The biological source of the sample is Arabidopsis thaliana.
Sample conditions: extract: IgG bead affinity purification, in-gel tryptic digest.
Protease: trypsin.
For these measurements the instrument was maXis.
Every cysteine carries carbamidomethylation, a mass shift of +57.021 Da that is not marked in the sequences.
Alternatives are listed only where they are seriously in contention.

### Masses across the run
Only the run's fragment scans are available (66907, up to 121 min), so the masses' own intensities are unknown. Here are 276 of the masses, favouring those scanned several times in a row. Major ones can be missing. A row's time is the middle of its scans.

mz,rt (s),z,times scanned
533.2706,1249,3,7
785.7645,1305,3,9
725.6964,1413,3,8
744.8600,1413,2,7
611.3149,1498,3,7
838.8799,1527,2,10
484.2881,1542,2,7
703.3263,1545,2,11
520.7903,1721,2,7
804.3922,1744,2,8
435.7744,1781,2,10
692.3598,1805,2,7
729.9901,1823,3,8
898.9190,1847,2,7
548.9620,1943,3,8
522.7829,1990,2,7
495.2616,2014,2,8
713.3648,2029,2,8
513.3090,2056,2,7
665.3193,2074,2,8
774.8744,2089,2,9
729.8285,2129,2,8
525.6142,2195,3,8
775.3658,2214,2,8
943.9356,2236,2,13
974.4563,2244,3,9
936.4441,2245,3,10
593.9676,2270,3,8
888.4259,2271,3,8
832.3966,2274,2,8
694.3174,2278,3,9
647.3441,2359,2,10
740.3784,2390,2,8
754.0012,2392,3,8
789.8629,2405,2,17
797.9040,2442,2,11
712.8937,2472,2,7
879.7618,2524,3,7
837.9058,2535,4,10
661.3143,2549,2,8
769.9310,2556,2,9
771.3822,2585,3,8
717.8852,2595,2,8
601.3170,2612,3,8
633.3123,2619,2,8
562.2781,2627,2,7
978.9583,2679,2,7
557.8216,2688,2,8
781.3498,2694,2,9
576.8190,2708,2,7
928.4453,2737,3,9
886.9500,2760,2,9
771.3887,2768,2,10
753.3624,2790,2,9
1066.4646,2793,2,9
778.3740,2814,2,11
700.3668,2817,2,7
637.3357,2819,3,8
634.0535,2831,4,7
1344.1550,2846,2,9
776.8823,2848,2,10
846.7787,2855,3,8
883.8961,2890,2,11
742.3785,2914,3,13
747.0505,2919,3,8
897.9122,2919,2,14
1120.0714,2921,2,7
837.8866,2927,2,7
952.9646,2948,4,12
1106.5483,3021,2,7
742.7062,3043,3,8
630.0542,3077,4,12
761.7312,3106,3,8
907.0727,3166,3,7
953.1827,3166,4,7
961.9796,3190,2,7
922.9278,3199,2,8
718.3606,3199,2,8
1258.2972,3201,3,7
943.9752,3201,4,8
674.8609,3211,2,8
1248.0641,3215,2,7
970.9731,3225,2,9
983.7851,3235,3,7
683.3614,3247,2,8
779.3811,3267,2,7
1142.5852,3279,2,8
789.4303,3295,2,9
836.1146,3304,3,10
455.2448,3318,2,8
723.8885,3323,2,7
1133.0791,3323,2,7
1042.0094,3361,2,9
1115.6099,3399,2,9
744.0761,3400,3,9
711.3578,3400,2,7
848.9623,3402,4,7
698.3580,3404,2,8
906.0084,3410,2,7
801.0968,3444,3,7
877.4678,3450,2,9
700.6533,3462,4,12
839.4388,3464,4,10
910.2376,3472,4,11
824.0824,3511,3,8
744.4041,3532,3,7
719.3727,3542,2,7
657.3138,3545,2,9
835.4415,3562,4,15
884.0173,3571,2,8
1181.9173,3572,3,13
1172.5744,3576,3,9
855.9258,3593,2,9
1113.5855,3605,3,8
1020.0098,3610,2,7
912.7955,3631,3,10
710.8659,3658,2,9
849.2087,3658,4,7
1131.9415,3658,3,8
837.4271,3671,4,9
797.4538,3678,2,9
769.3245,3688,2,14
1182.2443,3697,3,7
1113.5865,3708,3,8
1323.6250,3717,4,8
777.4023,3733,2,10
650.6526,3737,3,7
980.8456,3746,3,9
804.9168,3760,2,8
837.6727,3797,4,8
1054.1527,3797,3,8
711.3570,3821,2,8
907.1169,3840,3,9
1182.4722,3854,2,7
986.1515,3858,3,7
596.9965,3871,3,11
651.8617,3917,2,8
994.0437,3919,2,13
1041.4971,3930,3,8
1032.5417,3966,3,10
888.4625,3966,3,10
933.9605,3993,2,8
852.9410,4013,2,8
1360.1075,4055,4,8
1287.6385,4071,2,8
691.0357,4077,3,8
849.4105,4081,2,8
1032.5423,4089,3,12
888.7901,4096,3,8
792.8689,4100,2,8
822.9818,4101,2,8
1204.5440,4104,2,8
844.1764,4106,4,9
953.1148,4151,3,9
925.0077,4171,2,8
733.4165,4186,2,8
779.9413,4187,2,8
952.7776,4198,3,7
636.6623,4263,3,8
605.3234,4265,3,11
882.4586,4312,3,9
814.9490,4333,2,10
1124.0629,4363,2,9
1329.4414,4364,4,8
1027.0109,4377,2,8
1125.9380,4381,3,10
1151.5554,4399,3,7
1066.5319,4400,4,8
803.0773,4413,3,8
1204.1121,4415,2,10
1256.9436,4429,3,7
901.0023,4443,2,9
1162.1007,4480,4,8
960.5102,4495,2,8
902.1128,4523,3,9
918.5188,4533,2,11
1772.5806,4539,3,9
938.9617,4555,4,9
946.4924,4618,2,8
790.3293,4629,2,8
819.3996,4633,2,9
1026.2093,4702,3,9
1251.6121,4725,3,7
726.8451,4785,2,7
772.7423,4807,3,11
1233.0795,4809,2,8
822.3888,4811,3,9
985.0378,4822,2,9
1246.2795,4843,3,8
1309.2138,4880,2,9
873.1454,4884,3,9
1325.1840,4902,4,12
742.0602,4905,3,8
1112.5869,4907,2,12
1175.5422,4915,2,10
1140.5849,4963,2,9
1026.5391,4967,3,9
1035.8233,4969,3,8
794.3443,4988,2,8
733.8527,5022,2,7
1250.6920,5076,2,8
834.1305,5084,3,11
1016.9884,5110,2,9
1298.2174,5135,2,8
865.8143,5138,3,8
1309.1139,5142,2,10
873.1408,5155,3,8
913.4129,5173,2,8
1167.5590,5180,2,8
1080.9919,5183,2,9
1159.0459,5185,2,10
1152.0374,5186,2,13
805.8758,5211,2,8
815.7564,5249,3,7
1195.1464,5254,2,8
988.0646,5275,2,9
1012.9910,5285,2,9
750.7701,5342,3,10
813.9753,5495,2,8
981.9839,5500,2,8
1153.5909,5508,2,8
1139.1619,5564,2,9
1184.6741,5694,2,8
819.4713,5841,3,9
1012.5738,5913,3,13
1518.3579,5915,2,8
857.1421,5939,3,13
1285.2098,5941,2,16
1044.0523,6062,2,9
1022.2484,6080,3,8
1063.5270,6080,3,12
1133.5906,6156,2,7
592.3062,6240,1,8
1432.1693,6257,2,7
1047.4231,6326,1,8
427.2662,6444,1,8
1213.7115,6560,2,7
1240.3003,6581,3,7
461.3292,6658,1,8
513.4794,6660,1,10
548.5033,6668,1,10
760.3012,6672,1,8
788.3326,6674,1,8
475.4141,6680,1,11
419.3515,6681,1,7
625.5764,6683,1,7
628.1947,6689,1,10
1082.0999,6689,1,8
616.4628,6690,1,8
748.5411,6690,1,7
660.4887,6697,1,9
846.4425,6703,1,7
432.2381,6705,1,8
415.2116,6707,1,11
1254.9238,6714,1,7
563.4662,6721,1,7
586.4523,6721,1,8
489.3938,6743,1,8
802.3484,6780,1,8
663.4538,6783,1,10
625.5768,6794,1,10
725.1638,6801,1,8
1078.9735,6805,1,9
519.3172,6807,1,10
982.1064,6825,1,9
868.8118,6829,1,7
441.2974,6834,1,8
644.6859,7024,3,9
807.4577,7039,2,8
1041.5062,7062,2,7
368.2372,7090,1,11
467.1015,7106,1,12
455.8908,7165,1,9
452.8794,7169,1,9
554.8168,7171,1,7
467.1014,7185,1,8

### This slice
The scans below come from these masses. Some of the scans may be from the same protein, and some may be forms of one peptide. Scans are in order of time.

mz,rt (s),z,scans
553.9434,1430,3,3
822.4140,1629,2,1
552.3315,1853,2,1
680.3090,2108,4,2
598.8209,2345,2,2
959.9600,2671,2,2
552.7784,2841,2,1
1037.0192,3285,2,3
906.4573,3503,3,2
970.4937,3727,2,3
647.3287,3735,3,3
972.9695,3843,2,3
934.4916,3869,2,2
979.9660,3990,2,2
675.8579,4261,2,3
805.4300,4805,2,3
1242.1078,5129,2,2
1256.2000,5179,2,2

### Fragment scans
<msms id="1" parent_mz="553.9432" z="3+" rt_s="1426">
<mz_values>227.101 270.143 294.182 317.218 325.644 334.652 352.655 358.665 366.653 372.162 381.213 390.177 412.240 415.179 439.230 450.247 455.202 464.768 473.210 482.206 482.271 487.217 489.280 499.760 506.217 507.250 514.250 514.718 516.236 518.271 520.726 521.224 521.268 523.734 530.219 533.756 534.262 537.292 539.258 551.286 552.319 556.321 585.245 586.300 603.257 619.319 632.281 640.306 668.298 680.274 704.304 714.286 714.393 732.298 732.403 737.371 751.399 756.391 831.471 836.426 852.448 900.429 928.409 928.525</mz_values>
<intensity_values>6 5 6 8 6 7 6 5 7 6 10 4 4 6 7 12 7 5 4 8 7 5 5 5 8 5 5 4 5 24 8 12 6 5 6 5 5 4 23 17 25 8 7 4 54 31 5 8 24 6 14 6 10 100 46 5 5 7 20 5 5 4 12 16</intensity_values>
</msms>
Candidate sequences:
  M(ox)RPSDEPVLTHSFK (near certain, 99%)
From: Patellin-3 (PATL3, Q56Z59)
Annotated peaks:
| m/z | ion |
|---|---|
| 227.101 | int(EP) |
| 294.182 | y(2) |
| 366.653 | b(6)++ |
| 381.213 | y(3) |
| 415.179 | b(7)++ |
| 439.230 | int(LTHS) |
| 464.768 | y(8)++ |
| 518.271 | y(4) |
| 539.258 | b(5)-CH4SO |
| 585.245 | b(5)-H2O |
| 603.257 | b(5) |
| 619.319 | y(5) |
| 640.306 | b(11)++ |
| 668.298 | b(6)-CH4SO |
| 704.304 | a(6) |
| 714.286 | b(6)-H2O |
| 714.393 | y(6)-H2O |
| 732.298 | b(6) |
| 732.403 | y(6) |
| 831.471 | y(7) |
| 928.525 | y(8) |

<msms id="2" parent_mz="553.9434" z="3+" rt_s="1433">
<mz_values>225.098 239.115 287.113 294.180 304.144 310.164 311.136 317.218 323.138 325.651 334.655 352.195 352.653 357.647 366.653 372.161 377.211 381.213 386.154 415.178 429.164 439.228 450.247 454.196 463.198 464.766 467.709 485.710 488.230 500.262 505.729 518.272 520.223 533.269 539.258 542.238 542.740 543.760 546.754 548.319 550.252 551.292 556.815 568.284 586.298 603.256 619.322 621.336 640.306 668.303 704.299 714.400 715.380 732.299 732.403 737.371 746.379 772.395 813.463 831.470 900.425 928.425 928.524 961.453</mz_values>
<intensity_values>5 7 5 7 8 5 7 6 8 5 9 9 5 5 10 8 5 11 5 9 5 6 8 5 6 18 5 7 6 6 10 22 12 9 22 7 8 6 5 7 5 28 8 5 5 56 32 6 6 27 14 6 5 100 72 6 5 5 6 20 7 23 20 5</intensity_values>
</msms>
The same precursor as scan 1 and at about the same time. Shared peaks include that scan's y(2), y(3), y(4), y(5), y(6), y(7), y(8) and y(8)++.
Candidate sequences:
  M(ox)RPSDEPVLTHSFK (near certain, 99%)
From: Patellin-3 (PATL3, Q56Z59)
Annotated peaks:
| m/z | ion |
|---|---|
| 225.098 | int(HS) |
| 239.115 | int(TH) |
| 287.113 | b(2)-NH3 |
| 294.180 | y(2) |
| 304.144 | b(2) |
| 310.164 | y(5)++ |
| 352.195 | int(LTH) |
| 357.647 | b(6)-H2O++ |
| 366.653 | b(6)++ |
| 381.213 | y(3) |
| 415.178 | b(7)++ |
| 429.164 | int(PSDE) |
| 439.228 | int(LTHS) |
| 464.766 | y(8)++ |
| 488.230 | b(4) |
| 500.262 | y(4)-H2O |
| 518.272 | y(4) |
| 539.258 | b(5)-CH4SO |
| 548.319 | int(PVLTH) |
| 603.256 | b(5) |
| 619.322 | y(5) |
| 640.306 | b(11)++ |
| 668.303 | b(6)-CH4SO |
| 704.299 | a(6) |
| 714.400 | y(6)-H2O |
| 715.380 | y(6)-NH3 |
| 732.299 | b(6) |
| 732.403 | y(6) |
| 813.463 | y(7)-H2O |
| 831.470 | y(7) |
| 900.425 | a(8) |
| 928.425 | b(8) |
| 928.524 | y(8) |

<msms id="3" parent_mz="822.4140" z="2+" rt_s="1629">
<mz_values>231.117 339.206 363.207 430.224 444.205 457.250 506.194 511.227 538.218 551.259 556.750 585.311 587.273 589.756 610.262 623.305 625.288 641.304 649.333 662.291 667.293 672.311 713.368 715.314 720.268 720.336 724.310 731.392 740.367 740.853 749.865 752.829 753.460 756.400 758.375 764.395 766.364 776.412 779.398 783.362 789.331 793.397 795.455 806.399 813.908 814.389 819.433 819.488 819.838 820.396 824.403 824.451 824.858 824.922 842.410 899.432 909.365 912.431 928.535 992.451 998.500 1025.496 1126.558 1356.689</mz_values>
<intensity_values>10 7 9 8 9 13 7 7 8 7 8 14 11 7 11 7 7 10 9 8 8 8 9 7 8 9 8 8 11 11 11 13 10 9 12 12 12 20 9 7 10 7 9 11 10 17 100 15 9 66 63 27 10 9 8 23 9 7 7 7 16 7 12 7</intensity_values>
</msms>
Relative to scan 2, this peptide measures about 15.99 Da lighter. Shared peaks include scan 2's y(8). Moved by the same mass: scan 2's b(5) to 587.273, b(8) to 912.431.
Candidate sequences:
  MRPSDEPVLTHSFK (very likely, 90%)
From: Patellin-3 (PATL3, Q56Z59)
Annotated peaks:
| m/z | ion |
|---|---|
| 363.207 | y(3)-H2O |
| 587.273 | b(5) |
| 623.305 | b(11)-H2O++ |
| 740.367 | b(13)-H2O++ |
| 740.853 | b(13)-NH3++ |
| 813.908 | precursor-NH3++ |
| 912.431 | b(8) |
| 928.535 | y(8) |
| 1126.558 | b(10) |
| 1356.689 | y(12) |

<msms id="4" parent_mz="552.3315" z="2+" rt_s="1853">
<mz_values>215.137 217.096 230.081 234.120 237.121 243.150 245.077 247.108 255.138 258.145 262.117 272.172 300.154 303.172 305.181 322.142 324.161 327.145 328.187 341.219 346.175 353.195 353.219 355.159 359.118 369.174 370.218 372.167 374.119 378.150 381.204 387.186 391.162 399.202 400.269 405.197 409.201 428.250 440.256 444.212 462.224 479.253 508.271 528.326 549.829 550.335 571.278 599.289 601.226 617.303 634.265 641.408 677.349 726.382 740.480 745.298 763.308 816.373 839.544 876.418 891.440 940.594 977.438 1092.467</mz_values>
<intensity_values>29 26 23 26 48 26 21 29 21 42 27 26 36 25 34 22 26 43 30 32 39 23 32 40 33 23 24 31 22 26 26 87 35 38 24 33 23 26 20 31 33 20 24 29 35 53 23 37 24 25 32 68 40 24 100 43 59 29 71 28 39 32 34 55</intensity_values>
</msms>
Candidate sequences:
  YTVVIQKPR (near certain, 99%)
From: Patellin-3 (PATL3, Q56Z59)
Annotated peaks:
| m/z | ion |
|---|---|
| 237.121 | a(2) |
| 247.108 | b(2)-H2O |
| 272.172 | y(2) |
| 341.219 | int(VIQ) |
| 346.175 | b(3)-H2O |
| 400.269 | y(3) |
| 528.326 | y(4) |
| 641.408 | y(5) |
| 740.480 | y(6) |
| 839.544 | y(7) |
| 940.594 | y(8) |

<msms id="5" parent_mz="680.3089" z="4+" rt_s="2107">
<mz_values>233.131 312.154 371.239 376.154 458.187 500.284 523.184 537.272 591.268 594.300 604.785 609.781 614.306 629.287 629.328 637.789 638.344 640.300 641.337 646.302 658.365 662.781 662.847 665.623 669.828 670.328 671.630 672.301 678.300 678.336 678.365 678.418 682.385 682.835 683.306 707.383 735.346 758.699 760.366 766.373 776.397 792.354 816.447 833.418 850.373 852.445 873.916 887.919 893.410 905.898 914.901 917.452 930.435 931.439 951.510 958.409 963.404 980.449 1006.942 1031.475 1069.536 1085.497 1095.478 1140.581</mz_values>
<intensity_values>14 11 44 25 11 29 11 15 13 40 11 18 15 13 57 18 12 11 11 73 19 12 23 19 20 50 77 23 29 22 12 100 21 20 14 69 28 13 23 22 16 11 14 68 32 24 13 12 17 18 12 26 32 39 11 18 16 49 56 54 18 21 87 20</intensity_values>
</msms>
Candidate sequences:
  AHGTAVGLPSEDDM(ox)GN(-nh3)SEVGHNALGAGR (long shot, 25%)
From: 2,3-bisphosphoglycerate-independent phosphoglycerate mutase 1 (PGM1, O04499) (or a close relative), if the peptide is right
Annotated peaks:
| m/z | ion |
|---|---|
| 537.272 | b(6) |
| 594.300 | b(7) |
| 641.337 | y(7)-NH3 |
| 658.365 | y(7) |
| 707.383 | b(8) |
| 792.354 | y(16)++ |
| 852.445 | y(9) |
| 951.510 | y(10) |

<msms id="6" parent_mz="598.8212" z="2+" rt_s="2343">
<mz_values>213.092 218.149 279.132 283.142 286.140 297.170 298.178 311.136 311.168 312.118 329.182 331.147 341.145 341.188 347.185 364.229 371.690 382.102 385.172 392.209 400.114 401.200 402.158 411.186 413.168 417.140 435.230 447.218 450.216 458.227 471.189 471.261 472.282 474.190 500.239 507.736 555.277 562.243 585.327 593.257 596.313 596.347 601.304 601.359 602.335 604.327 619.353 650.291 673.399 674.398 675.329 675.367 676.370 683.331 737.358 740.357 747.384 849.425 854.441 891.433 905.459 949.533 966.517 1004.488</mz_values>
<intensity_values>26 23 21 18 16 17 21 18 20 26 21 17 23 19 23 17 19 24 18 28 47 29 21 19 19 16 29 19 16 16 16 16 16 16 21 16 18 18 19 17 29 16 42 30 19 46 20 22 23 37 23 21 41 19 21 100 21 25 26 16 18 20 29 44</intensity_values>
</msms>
Candidate sequences: unknown

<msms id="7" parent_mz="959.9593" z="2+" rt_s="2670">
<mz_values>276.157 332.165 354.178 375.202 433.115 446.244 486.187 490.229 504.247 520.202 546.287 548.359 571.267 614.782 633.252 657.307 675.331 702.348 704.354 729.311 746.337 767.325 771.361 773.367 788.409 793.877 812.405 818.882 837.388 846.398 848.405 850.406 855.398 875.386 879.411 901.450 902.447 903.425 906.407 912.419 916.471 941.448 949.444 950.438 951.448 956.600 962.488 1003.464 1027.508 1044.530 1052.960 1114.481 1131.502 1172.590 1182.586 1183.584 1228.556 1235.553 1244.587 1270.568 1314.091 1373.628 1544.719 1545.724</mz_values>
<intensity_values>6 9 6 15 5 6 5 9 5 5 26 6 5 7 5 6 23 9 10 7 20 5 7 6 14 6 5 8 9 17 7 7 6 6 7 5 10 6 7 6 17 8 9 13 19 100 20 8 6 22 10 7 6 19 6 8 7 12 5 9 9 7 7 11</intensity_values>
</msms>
Candidate sequences:
  NLFEDQQQQLEGNVEK (near certain, 99%)
From: Probable E3 ubiquitin-protein ligase ARI3 (ARI3, Q9LVX0)
Annotated peaks:
| m/z | ion |
|---|---|
| 276.157 | y(2) |
| 375.202 | b(3) |
| 504.247 | b(4) |
| 520.202 | int(FEDQ) |
| 546.287 | y(5) |
| 675.331 | y(6) |
| 729.311 | b(6)-H2O |
| 788.409 | y(7) |
| 837.388 | y(14)-H2O++ |
| 846.398 | y(14)++ |
| 875.386 | b(7) |
| 916.471 | y(8) |
| 951.448 | precursor-NH3++ |
| 1027.508 | y(9)-NH3 |
| 1044.530 | y(9) |
| 1114.481 | b(9)-NH3 |
| 1131.502 | b(9) |
| 1172.590 | y(10) |
| 1244.587 | b(10) |
| 1373.628 | b(11) |
| 1544.719 | b(13) |
| 1545.724 | b(13) 13C |

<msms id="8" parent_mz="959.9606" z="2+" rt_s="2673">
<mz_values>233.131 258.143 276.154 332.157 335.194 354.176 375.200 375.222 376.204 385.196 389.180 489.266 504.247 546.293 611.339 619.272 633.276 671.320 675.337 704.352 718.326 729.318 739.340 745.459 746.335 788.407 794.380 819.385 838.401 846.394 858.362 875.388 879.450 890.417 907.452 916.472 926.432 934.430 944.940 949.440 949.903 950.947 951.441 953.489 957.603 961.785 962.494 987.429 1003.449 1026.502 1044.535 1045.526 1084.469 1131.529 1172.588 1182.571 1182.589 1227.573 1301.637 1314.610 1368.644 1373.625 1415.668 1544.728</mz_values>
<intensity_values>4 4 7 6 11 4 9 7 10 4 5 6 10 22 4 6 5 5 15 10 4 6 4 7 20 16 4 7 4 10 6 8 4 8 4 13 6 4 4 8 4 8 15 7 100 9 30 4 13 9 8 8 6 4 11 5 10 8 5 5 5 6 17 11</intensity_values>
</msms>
Same precursor as scan 7 and at about the same time. The peaks in common include that scan's y(2), y(5), y(6), y(7), y(8), y(9), y(10) and y(14)++.
Candidate sequences:
  NLFEDQQQQLEGNVEK (near certain, 99%)
From: Probable E3 ubiquitin-protein ligase ARI3 (ARI3, Q9LVX0)
Annotated peaks:
| m/z | ion |
|---|---|
| 258.143 | y(2)-H2O |
| 276.154 | y(2) |
| 375.200 | b(3) |
| 375.222 | y(3) |
| 489.266 | y(4) |
| 504.247 | b(4) |
| 546.293 | y(5) |
| 619.272 | b(5) |
| 675.337 | y(6) |
| 729.318 | b(6)-H2O |
| 788.407 | y(7) |
| 846.394 | y(14)++ |
| 858.362 | b(7)-NH3 |
| 875.388 | b(7) |
| 916.472 | y(8) |
| 950.947 | precursor-H2O++ |
| 951.441 | precursor-NH3++ |
| 1003.449 | b(8) |
| 1026.502 | y(9)-H2O |
| 1044.535 | y(9) |
| 1172.588 | y(10) |
| 1227.573 | b(10)-NH3 |
| 1373.625 | b(11) |
| 1415.668 | y(12) |
| 1544.728 | b(13) |

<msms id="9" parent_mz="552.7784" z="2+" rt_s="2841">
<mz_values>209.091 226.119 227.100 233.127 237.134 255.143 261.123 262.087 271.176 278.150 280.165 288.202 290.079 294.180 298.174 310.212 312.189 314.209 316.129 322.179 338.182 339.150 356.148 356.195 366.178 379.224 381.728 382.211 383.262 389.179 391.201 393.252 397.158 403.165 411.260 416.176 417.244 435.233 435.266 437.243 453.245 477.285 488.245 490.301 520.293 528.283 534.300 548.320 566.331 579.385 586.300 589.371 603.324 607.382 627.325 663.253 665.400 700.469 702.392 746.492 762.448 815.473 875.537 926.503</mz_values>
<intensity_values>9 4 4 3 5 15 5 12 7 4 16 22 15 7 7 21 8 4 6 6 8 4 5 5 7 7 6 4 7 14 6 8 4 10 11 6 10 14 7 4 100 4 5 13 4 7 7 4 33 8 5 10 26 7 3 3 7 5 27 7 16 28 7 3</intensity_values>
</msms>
Candidate sequences:
  CELVWEIR (near certain, 99%)
From: Patellin-3 (PATL3, Q56Z59)
Annotated peaks:
| m/z | ion |
|---|---|
| 262.087 | a(2) |
| 271.176 | y(2)-NH3 |
| 288.202 | y(2) |
| 290.079 | b(2) |
| 403.165 | b(3) |
| 417.244 | y(3) |
| 528.283 | int(ELVW) |
| 586.300 | y(4)-NH3 |
| 603.324 | y(4) |
| 702.392 | y(5) |
| 815.473 | y(6) |
| 926.503 | y(7)-H2O |

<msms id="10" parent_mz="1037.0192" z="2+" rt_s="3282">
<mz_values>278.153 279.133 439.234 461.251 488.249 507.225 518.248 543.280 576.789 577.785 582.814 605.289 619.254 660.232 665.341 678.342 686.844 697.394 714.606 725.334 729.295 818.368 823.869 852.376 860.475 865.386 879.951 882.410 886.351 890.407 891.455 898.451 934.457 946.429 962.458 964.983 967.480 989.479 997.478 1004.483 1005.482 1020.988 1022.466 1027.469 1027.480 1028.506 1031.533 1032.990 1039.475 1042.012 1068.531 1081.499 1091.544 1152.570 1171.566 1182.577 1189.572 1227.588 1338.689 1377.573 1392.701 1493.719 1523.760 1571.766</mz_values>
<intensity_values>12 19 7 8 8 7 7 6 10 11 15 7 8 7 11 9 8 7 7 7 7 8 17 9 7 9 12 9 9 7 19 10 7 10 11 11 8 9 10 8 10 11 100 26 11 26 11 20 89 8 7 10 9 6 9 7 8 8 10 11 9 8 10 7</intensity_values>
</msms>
Candidate sequences:
  KLDFSSGGVSTIFQVNDMK (very likely, 90%)
From: Patellin-3 (PATL3, Q56Z59)
Annotated peaks:
| m/z | ion |
|---|---|
| 278.153 | y(2) |
| 507.225 | y(4) |
| 678.342 | b(6) |
| 891.455 | b(9) |
| 898.451 | b(17)++ |
| 1028.506 | precursor-NH3++ |
| 1182.577 | y(10) |
| 1338.689 | y(12) |

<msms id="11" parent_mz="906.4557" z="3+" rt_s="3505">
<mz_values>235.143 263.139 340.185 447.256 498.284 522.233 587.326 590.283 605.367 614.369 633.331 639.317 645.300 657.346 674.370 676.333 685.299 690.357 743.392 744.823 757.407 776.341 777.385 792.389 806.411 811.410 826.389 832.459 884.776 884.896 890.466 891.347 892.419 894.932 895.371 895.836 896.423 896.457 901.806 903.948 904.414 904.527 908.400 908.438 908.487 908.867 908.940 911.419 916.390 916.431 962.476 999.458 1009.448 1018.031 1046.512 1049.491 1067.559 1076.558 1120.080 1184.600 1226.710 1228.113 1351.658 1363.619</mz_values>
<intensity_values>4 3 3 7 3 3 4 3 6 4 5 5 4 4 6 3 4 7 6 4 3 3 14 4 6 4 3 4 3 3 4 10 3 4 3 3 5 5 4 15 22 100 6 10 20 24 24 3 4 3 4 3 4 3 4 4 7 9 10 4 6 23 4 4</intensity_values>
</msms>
Candidate sequences:
  YVSESFETNTLHLVGLLSDGGVHSR (toss-up, 60%)
From: 2,3-bisphosphoglycerate-independent phosphoglycerate mutase 1 (PGM1, O04499), if the peptide is right
Annotated peaks:
| m/z | ion |
|---|---|
| 235.143 | a(2) |
| 263.139 | b(2) |
| 498.284 | y(4) |
| 1067.559 | y(20)-H2O++ |
| 1076.558 | y(20)++ |
| 1120.080 | y(21)++ |
| 1184.600 | y(22)++ |
| 1228.113 | y(23)++ |

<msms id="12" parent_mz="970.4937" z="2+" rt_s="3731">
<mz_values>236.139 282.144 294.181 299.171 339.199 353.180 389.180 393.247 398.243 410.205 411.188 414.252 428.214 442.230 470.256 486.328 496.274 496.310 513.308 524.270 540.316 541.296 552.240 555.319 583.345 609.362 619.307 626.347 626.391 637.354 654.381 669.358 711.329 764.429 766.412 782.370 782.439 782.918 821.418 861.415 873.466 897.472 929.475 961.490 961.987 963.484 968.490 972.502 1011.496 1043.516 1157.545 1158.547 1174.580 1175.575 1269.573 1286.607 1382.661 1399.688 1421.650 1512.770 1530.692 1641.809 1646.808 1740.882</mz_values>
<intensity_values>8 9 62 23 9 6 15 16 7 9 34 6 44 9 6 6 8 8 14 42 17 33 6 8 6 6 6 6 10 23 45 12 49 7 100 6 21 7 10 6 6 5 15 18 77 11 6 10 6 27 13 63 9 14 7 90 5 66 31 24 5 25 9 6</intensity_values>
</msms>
Candidate sequences:
  QAVELLQDNYPEFVFK (near certain, 99%)
From: Patellin-3 (PATL3, Q56Z59)
Annotated peaks:
| m/z | ion |
|---|---|
| 282.144 | b(3)-NH3 |
| 294.181 | y(2) |
| 299.171 | b(3) |
| 393.247 | y(3) |
| 410.205 | b(4)-H2O |
| 411.188 | b(4)-NH3 |
| 428.214 | b(4) |
| 524.270 | b(5)-NH3 |
| 540.316 | y(4) |
| 541.296 | b(5) |
| 637.354 | b(6)-NH3 |
| 654.381 | b(6) |
| 669.358 | y(5) |
| 764.429 | b(7)-H2O |
| 766.412 | y(6) |
| 782.439 | b(7) |
| 821.418 | y(13)++ |
| 897.472 | b(8) |
| 929.475 | y(7) |
| 961.490 | precursor-H2O++ |
| 961.987 | precursor-NH3++ |
| 1043.516 | y(8) |
| 1157.545 | b(10)-NH3 |
| 1158.547 | y(9) |
| 1174.580 | b(10) |
| 1269.573 | y(10)-NH3 |
| 1286.607 | y(10) |
| 1382.661 | b(12)-H2O |
| 1399.688 | y(11) |
| 1512.770 | y(12) |
| 1530.692 | b(13)-NH3 |
| 1641.809 | y(13) |
| 1646.808 | b(14) |
| 1740.882 | y(14) |

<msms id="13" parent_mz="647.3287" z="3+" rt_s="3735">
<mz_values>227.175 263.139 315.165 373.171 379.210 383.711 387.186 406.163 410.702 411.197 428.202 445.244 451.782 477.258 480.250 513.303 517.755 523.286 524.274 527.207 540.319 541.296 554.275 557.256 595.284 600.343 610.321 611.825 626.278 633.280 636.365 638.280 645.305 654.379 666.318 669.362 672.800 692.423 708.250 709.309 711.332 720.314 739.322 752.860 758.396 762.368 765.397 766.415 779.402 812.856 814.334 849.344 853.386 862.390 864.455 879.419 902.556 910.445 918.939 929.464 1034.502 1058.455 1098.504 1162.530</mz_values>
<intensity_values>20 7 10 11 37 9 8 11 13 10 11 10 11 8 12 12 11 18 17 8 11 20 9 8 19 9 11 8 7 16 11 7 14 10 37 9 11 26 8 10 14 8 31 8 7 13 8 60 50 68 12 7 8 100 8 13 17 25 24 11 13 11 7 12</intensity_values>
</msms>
Same neutral mass as scan 12, at another charge and at about the same time. Recurring here: scan 12's b(5), b(6), y(4), y(5) and y(6).
Candidate sequences:
  QAVELLQDNYPEFVFK (very likely, 90%)
From: Patellin-3 (PATL3, Q56Z59)
Annotated peaks:
| m/z | ion |
|---|---|
| 383.711 | y(6)++ |
| 513.303 | a(5) |
| 523.286 | b(5)-H2O |
| 524.274 | b(5)-NH3 |
| 540.319 | y(4) |
| 541.296 | b(5) |
| 654.379 | b(6) |
| 669.362 | y(5) |
| 766.415 | y(6) |

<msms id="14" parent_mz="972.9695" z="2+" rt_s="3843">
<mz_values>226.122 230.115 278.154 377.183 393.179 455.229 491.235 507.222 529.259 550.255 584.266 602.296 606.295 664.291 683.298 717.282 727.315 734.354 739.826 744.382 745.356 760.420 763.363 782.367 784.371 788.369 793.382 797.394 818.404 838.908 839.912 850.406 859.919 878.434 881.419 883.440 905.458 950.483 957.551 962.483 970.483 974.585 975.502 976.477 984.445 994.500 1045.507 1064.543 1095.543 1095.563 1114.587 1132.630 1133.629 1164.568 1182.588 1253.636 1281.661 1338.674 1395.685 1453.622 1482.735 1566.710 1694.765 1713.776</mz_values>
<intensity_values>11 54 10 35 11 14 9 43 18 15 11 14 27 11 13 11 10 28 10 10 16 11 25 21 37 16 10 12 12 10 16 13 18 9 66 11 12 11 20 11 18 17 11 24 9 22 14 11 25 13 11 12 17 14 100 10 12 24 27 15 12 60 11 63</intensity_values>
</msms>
Against scan 10, this peptide measures about 128.10 Da lighter. Recurring here: that scan's y(2), y(4), y(10) and y(12). Shifted by that mass: scan 10's b(6) to 550.255 (b(5) here), b(9) to 763.363 (b(8) here).
Candidate sequences:
  LDFSSGGVSTIFQVNDMK (near certain, 99%)
From: Patellin-3 (PATL3, Q56Z59)
Annotated peaks:
| m/z | ion |
|---|---|
| 278.154 | y(2) |
| 393.179 | y(3) |
| 507.222 | y(4) |
| 550.255 | b(5) |
| 606.295 | y(5) |
| 664.291 | b(7) |
| 734.354 | y(6) |
| 745.356 | b(8)-H2O |
| 763.363 | b(8) |
| 850.406 | b(9) |
| 881.419 | y(7) |
| 976.477 | y(8)-H2O |
| 994.500 | y(8) |
| 1064.543 | b(11) |
| 1095.543 | y(9) |
| 1164.568 | y(10)-H2O |
| 1182.588 | y(10) |
| 1281.661 | y(11) |
| 1338.674 | y(12) |
| 1395.685 | y(13) |
| 1482.735 | y(14) |

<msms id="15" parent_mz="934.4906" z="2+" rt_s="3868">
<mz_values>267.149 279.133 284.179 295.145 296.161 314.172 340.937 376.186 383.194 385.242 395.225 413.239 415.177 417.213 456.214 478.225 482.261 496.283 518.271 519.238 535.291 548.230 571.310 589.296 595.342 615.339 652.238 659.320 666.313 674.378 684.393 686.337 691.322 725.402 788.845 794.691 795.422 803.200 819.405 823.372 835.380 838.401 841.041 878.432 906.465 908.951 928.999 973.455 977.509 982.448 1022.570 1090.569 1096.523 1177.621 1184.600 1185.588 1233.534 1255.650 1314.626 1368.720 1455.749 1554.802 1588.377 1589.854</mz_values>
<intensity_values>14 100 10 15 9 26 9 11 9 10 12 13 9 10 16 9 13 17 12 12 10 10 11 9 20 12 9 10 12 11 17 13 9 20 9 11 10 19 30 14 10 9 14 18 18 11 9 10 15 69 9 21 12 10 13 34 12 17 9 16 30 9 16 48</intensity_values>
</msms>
Candidate sequences:
  EALVSLASDSGLHPLVPY (very likely, 90%)
From: Transcription initiation factor TFIID subunit 6 (TAF6, Q9MAU3)
Annotated peaks:
| m/z | ion |
|---|---|
| 279.133 | y(2) |
| 296.161 | b(3)-H2O |
| 314.172 | b(3) |
| 385.242 | a(4) |
| 395.225 | b(4)-H2O |
| 413.239 | b(4) |
| 482.261 | b(5)-H2O |
| 595.342 | b(6)-H2O |
| 684.393 | b(7) |
| 725.402 | y(6) |
| 795.422 | b(16)++ |
| 1184.600 | y(11) |
| 1255.650 | y(12) |
| 1368.720 | y(13) |
| 1455.749 | y(14) |
| 1554.802 | y(15) |
| 1589.854 | b(16) |

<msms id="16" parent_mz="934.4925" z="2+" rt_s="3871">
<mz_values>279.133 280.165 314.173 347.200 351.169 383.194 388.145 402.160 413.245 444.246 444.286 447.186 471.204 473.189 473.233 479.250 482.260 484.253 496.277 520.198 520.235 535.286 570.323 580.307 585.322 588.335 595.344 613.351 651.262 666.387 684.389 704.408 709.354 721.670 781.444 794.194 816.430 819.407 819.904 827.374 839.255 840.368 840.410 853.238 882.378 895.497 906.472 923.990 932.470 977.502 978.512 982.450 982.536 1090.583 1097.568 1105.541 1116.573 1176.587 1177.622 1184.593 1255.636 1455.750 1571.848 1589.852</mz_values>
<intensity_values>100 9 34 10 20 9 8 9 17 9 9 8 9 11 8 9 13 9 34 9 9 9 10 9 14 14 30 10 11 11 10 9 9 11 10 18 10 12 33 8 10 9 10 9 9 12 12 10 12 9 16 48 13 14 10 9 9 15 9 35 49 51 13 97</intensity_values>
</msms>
The same precursor as scan 15 and at about the same time. Shared peaks include scan 15's b(3), b(4), b(7), b(16), y(2), y(11), y(12) and y(14).
Candidate sequences:
  EALVSLASDSGLHPLVPY (near certain, 99%)
From: Transcription initiation factor TFIID subunit 6 (TAF6, Q9MAU3)
Annotated peaks:
| m/z | ion |
|---|---|
| 279.133 | y(2) |
| 314.173 | b(3) |
| 413.245 | b(4) |
| 482.260 | b(5)-H2O |
| 588.335 | y(5) |
| 595.344 | b(6)-H2O |
| 613.351 | b(6) |
| 666.387 | b(7)-H2O |
| 684.389 | b(7) |
| 895.497 | y(8) |
| 982.536 | y(9) |
| 1097.568 | y(10) |
| 1184.593 | y(11) |
| 1255.636 | y(12) |
| 1455.750 | y(14) |
| 1571.848 | b(16)-H2O |
| 1589.852 | b(16) |

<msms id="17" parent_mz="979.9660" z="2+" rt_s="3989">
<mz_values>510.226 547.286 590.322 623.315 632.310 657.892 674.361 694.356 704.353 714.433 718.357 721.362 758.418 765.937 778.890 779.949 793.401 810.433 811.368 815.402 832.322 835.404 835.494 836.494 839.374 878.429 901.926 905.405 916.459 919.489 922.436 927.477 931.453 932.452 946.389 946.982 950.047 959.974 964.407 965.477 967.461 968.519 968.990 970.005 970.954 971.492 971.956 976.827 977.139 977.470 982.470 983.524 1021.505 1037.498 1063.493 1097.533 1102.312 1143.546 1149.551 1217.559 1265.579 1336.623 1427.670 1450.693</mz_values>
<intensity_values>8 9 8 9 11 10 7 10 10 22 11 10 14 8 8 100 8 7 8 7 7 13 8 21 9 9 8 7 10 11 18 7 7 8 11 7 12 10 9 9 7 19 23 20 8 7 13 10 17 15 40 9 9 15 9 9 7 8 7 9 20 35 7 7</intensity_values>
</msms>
Candidate sequences:
  FTNFIADEVSNGLNDFR (very likely, 90%)
From: Transcription initiation factor TFIID subunit 6 (TAF6, Q9MAU3)
Annotated peaks:
| m/z | ion |
|---|---|
| 510.226 | b(4) |
| 623.315 | b(5) |
| 694.356 | b(6) |
| 721.362 | y(6) |
| 835.404 | y(7) |
| 905.405 | y(8)-NH3 |
| 922.436 | y(8) |
| 970.954 | precursor-H2O++ |
| 1021.505 | y(9) |
| 1037.498 | b(9) |
| 1265.579 | y(11) |
| 1336.623 | y(12) |

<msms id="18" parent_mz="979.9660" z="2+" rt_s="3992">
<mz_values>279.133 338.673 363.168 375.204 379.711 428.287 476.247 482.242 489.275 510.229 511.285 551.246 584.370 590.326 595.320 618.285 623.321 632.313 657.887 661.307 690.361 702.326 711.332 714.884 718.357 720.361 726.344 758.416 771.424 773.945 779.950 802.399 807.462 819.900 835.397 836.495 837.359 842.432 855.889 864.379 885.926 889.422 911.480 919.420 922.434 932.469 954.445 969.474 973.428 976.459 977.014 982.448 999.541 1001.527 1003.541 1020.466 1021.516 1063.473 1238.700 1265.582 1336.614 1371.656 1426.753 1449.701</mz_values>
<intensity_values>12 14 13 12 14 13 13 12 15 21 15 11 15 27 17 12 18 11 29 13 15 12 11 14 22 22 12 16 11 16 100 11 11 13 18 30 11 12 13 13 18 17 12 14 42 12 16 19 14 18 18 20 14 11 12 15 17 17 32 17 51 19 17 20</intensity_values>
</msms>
The same precursor as scan 17 and at about the same time. Shared peaks include that scan's b(4), b(5), y(7), y(8), y(9), y(11) and y(12).
Candidate sequences:
  FTNFIADEVSNGLNDFR (very likely, 90%)
From: Transcription initiation factor TFIID subunit 6 (TAF6, Q9MAU3)
Annotated peaks:
| m/z | ion |
|---|---|
| 363.168 | b(3) |
| 375.204 | int(NFI) |
| 482.242 | a(4) |
| 510.229 | b(4) |
| 623.321 | b(5) |
| 835.397 | y(7) |
| 922.434 | y(8) |
| 1020.466 | b(9)-NH3 |
| 1021.516 | y(9) |
| 1265.582 | y(11) |
| 1336.614 | y(12) |
| 1449.701 | y(13) |

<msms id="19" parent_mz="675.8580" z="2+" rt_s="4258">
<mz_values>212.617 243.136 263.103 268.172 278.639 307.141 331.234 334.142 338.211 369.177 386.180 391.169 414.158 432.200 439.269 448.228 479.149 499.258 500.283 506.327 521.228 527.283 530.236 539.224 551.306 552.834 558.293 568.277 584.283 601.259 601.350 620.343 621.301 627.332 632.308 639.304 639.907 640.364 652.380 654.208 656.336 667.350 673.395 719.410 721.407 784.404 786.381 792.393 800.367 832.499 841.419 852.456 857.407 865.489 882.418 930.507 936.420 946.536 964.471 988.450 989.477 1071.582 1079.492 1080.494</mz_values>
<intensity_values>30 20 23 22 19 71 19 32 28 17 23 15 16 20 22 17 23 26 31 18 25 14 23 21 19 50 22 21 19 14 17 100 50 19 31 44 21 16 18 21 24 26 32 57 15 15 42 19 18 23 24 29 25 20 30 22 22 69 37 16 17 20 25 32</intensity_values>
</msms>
Candidate sequences:
  DFAANLVSLICK (near certain, 99%)
From: Transcription initiation factor TFIID subunit 6 (TAF6, Q9MAU3)
Annotated peaks:
| m/z | ion |
|---|---|
| 263.103 | b(2) |
| 307.141 | y(2) |
| 334.142 | b(3) |
| 500.283 | y(9)-H2O++ |
| 620.343 | y(5) |
| 632.308 | b(6) |
| 667.350 | precursor-NH3++ |
| 719.410 | y(6) |
| 832.499 | y(7) |
| 946.536 | y(8) |
| 1071.582 | y(10)-NH3 |
Apparently also in the isolation window: VAINEIAESIMAFNTNYK [z=3] - b(5) 527.283, b(6) 640.364, y(6) 786.381, y(8) 988.450

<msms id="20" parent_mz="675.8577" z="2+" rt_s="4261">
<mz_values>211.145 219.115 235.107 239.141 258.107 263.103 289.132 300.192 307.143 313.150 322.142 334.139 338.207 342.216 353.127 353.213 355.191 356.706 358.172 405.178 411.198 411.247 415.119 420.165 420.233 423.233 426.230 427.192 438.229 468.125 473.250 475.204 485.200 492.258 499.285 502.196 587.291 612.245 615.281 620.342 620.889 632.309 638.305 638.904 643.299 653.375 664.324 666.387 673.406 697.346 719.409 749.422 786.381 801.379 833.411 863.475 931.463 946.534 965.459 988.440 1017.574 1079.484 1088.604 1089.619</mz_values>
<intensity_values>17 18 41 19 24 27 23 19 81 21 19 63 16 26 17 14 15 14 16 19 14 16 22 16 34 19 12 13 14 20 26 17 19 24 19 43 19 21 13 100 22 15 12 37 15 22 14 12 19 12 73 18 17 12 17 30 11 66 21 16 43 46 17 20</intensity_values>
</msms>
Same precursor as scan 19 and at about the same time. Recurring here: scan 19's b(2), b(3), b(6), y(2), y(5), y(6) and y(8).
Candidate sequences:
  DFAANLVSLICK (near certain, 99%)
From: Transcription initiation factor TFIID subunit 6 (TAF6, Q9MAU3)
Annotated peaks:
| m/z | ion |
|---|---|
| 235.107 | a(2) |
| 263.103 | b(2) |
| 289.132 | y(2)-H2O |
| 300.192 | int(LVS) |
| 307.143 | y(2) |
| 334.139 | b(3) |
| 405.178 | b(4) |
| 420.233 | y(3) |
| 502.196 | b(5)-NH3 |
| 615.281 | b(6)-NH3 |
| 620.342 | y(5) |
| 632.309 | b(6) |
| 719.409 | y(6) |
| 801.379 | b(8)-NH3 |
| 946.534 | y(8) |
| 1017.574 | y(9) |
| 1088.604 | y(10) |

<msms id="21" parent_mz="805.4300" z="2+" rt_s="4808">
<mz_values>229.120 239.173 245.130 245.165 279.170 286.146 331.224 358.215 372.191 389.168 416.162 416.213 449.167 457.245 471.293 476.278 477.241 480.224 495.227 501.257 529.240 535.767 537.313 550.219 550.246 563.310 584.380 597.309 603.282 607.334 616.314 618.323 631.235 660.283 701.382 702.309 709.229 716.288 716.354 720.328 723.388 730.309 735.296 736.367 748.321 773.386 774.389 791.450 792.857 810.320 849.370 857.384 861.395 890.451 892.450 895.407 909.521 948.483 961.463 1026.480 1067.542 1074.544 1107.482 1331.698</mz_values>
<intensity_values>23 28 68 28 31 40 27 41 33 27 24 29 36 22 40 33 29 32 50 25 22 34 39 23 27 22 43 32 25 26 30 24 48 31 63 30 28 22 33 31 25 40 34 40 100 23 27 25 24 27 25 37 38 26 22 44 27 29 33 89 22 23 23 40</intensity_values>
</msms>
Candidate sequences:
  ILPFIPSTEM(ox)SVFL (toss-up, 55%)
From: Transcription initiation factor TFIID subunit 6 (TAF6, Q9MAU3), if the peptide is right
Annotated peaks:
| m/z | ion |
|---|---|
| 279.170 | y(2) |
| 471.293 | b(4) |
| 584.380 | b(5) |
| 1026.480 | y(9) |
| 1331.698 | b(12) |

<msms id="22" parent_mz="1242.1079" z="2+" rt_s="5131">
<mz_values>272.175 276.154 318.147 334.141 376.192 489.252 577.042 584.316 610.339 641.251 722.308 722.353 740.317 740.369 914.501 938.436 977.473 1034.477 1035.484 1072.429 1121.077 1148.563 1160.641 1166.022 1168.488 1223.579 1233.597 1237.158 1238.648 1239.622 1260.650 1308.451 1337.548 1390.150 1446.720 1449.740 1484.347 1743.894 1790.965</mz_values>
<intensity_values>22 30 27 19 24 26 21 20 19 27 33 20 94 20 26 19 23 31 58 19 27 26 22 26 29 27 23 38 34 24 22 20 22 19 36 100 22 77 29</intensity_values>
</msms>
Candidate sequences:
  TDNYFVPSLWLIPGFDDELNK (very likely, 90%)
From: Galactoside 2-alpha-L-fucosyltransferase (FUT1, Q9SWH5)
Annotated peaks:
| m/z | ion |
|---|---|
| 641.251 | b(5) |
| 722.308 | b(6)-H2O |
| 740.317 | b(6) |
| 1034.477 | y(9) |
| 1223.579 | b(10) |
| 1233.597 | precursor-NH3++ |
| 1260.650 | y(11) |
| 1446.720 | y(12) |
| 1449.740 | b(12) |
| 1743.894 | y(15) |

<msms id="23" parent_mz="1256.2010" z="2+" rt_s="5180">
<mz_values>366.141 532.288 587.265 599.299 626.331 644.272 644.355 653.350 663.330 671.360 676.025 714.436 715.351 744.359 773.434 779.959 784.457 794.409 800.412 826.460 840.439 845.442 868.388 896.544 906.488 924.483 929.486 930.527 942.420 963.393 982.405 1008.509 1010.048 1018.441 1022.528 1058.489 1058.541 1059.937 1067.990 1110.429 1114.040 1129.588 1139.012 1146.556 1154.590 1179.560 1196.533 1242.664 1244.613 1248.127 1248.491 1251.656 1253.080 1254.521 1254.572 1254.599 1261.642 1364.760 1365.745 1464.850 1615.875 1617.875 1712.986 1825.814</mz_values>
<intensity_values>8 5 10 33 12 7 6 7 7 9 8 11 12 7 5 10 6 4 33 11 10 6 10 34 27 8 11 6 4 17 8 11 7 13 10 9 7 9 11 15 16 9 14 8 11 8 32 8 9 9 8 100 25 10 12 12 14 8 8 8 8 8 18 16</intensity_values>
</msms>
Candidate sequences:
  LLILSNLEPYLSLLEPELNAEK (toss-up, 60%)
From: Transcription initiation factor TFIID subunit 6 (TAF6, Q9MAU3), if the peptide is right
Annotated peaks:
| m/z | ion |
|---|---|
| 800.412 | y(7) |
| 896.544 | b(8) |
| 929.486 | y(16)++ |
| 1242.664 | y(11) |
| 1615.875 | y(14) |

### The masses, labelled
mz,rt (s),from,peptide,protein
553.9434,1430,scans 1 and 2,M(ox)RPSDEPVLTHSFK,PATL3
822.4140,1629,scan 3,MRPSDEPVLTHSFK,PATL3
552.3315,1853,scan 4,YTVVIQKPR,PATL3
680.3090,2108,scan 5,AHGTAVGLPSEDDM(ox)GN(-nh3)SEVGHNALGAGR (only a guess),"PGM1 (or a close relative), if the peptide is right"
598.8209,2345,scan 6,no label,-
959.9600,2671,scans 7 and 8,NLFEDQQQQLEGNVEK,ARI3
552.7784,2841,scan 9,CELVWEIR,PATL3
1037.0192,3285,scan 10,KLDFSSGGVSTIFQVNDMK,PATL3
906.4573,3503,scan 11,YVSESFETNTLHLVGLLSDGGVHSR (uncertain),"PGM1, if the peptide is right"
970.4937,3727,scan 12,QAVELLQDNYPEFVFK,PATL3
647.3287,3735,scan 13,QAVELLQDNYPEFVFK,PATL3
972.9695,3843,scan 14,LDFSSGGVSTIFQVNDMK,PATL3
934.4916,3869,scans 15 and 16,EALVSLASDSGLHPLVPY,TAF6
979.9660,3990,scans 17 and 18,FTNFIADEVSNGLNDFR,TAF6
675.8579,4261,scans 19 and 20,DFAANLVSLICK,TAF6
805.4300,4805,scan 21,ILPFIPSTEM(ox)SVFL (uncertain),"TAF6, if the peptide is right"
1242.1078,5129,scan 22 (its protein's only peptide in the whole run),TDNYFVPSLWLIPGFDDELNK,FUT1 (rests on one peptide)
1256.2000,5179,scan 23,LLILSNLEPYLSLLEPELNAEK (uncertain),"TAF6, if the peptide is right"

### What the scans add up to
- Scans 1, 2, 3, 4, 9, 10, 12, 13 and 14: 6 peptides of Patellin-3 (PATL3, Q56Z59). These scans cover residues 266-284, 300-315, 410-417, 437-445 and 447-460 of its 490 residues.
- Scans 15, 16, 17, 18, 19 and 20: 3 peptides of Transcription initiation factor TFIID subunit 6 (TAF6, Q9MAU3). These scans cover residues 196-230 and 283-294 of its 549 residues. Scans 21 and 23 may belong here too.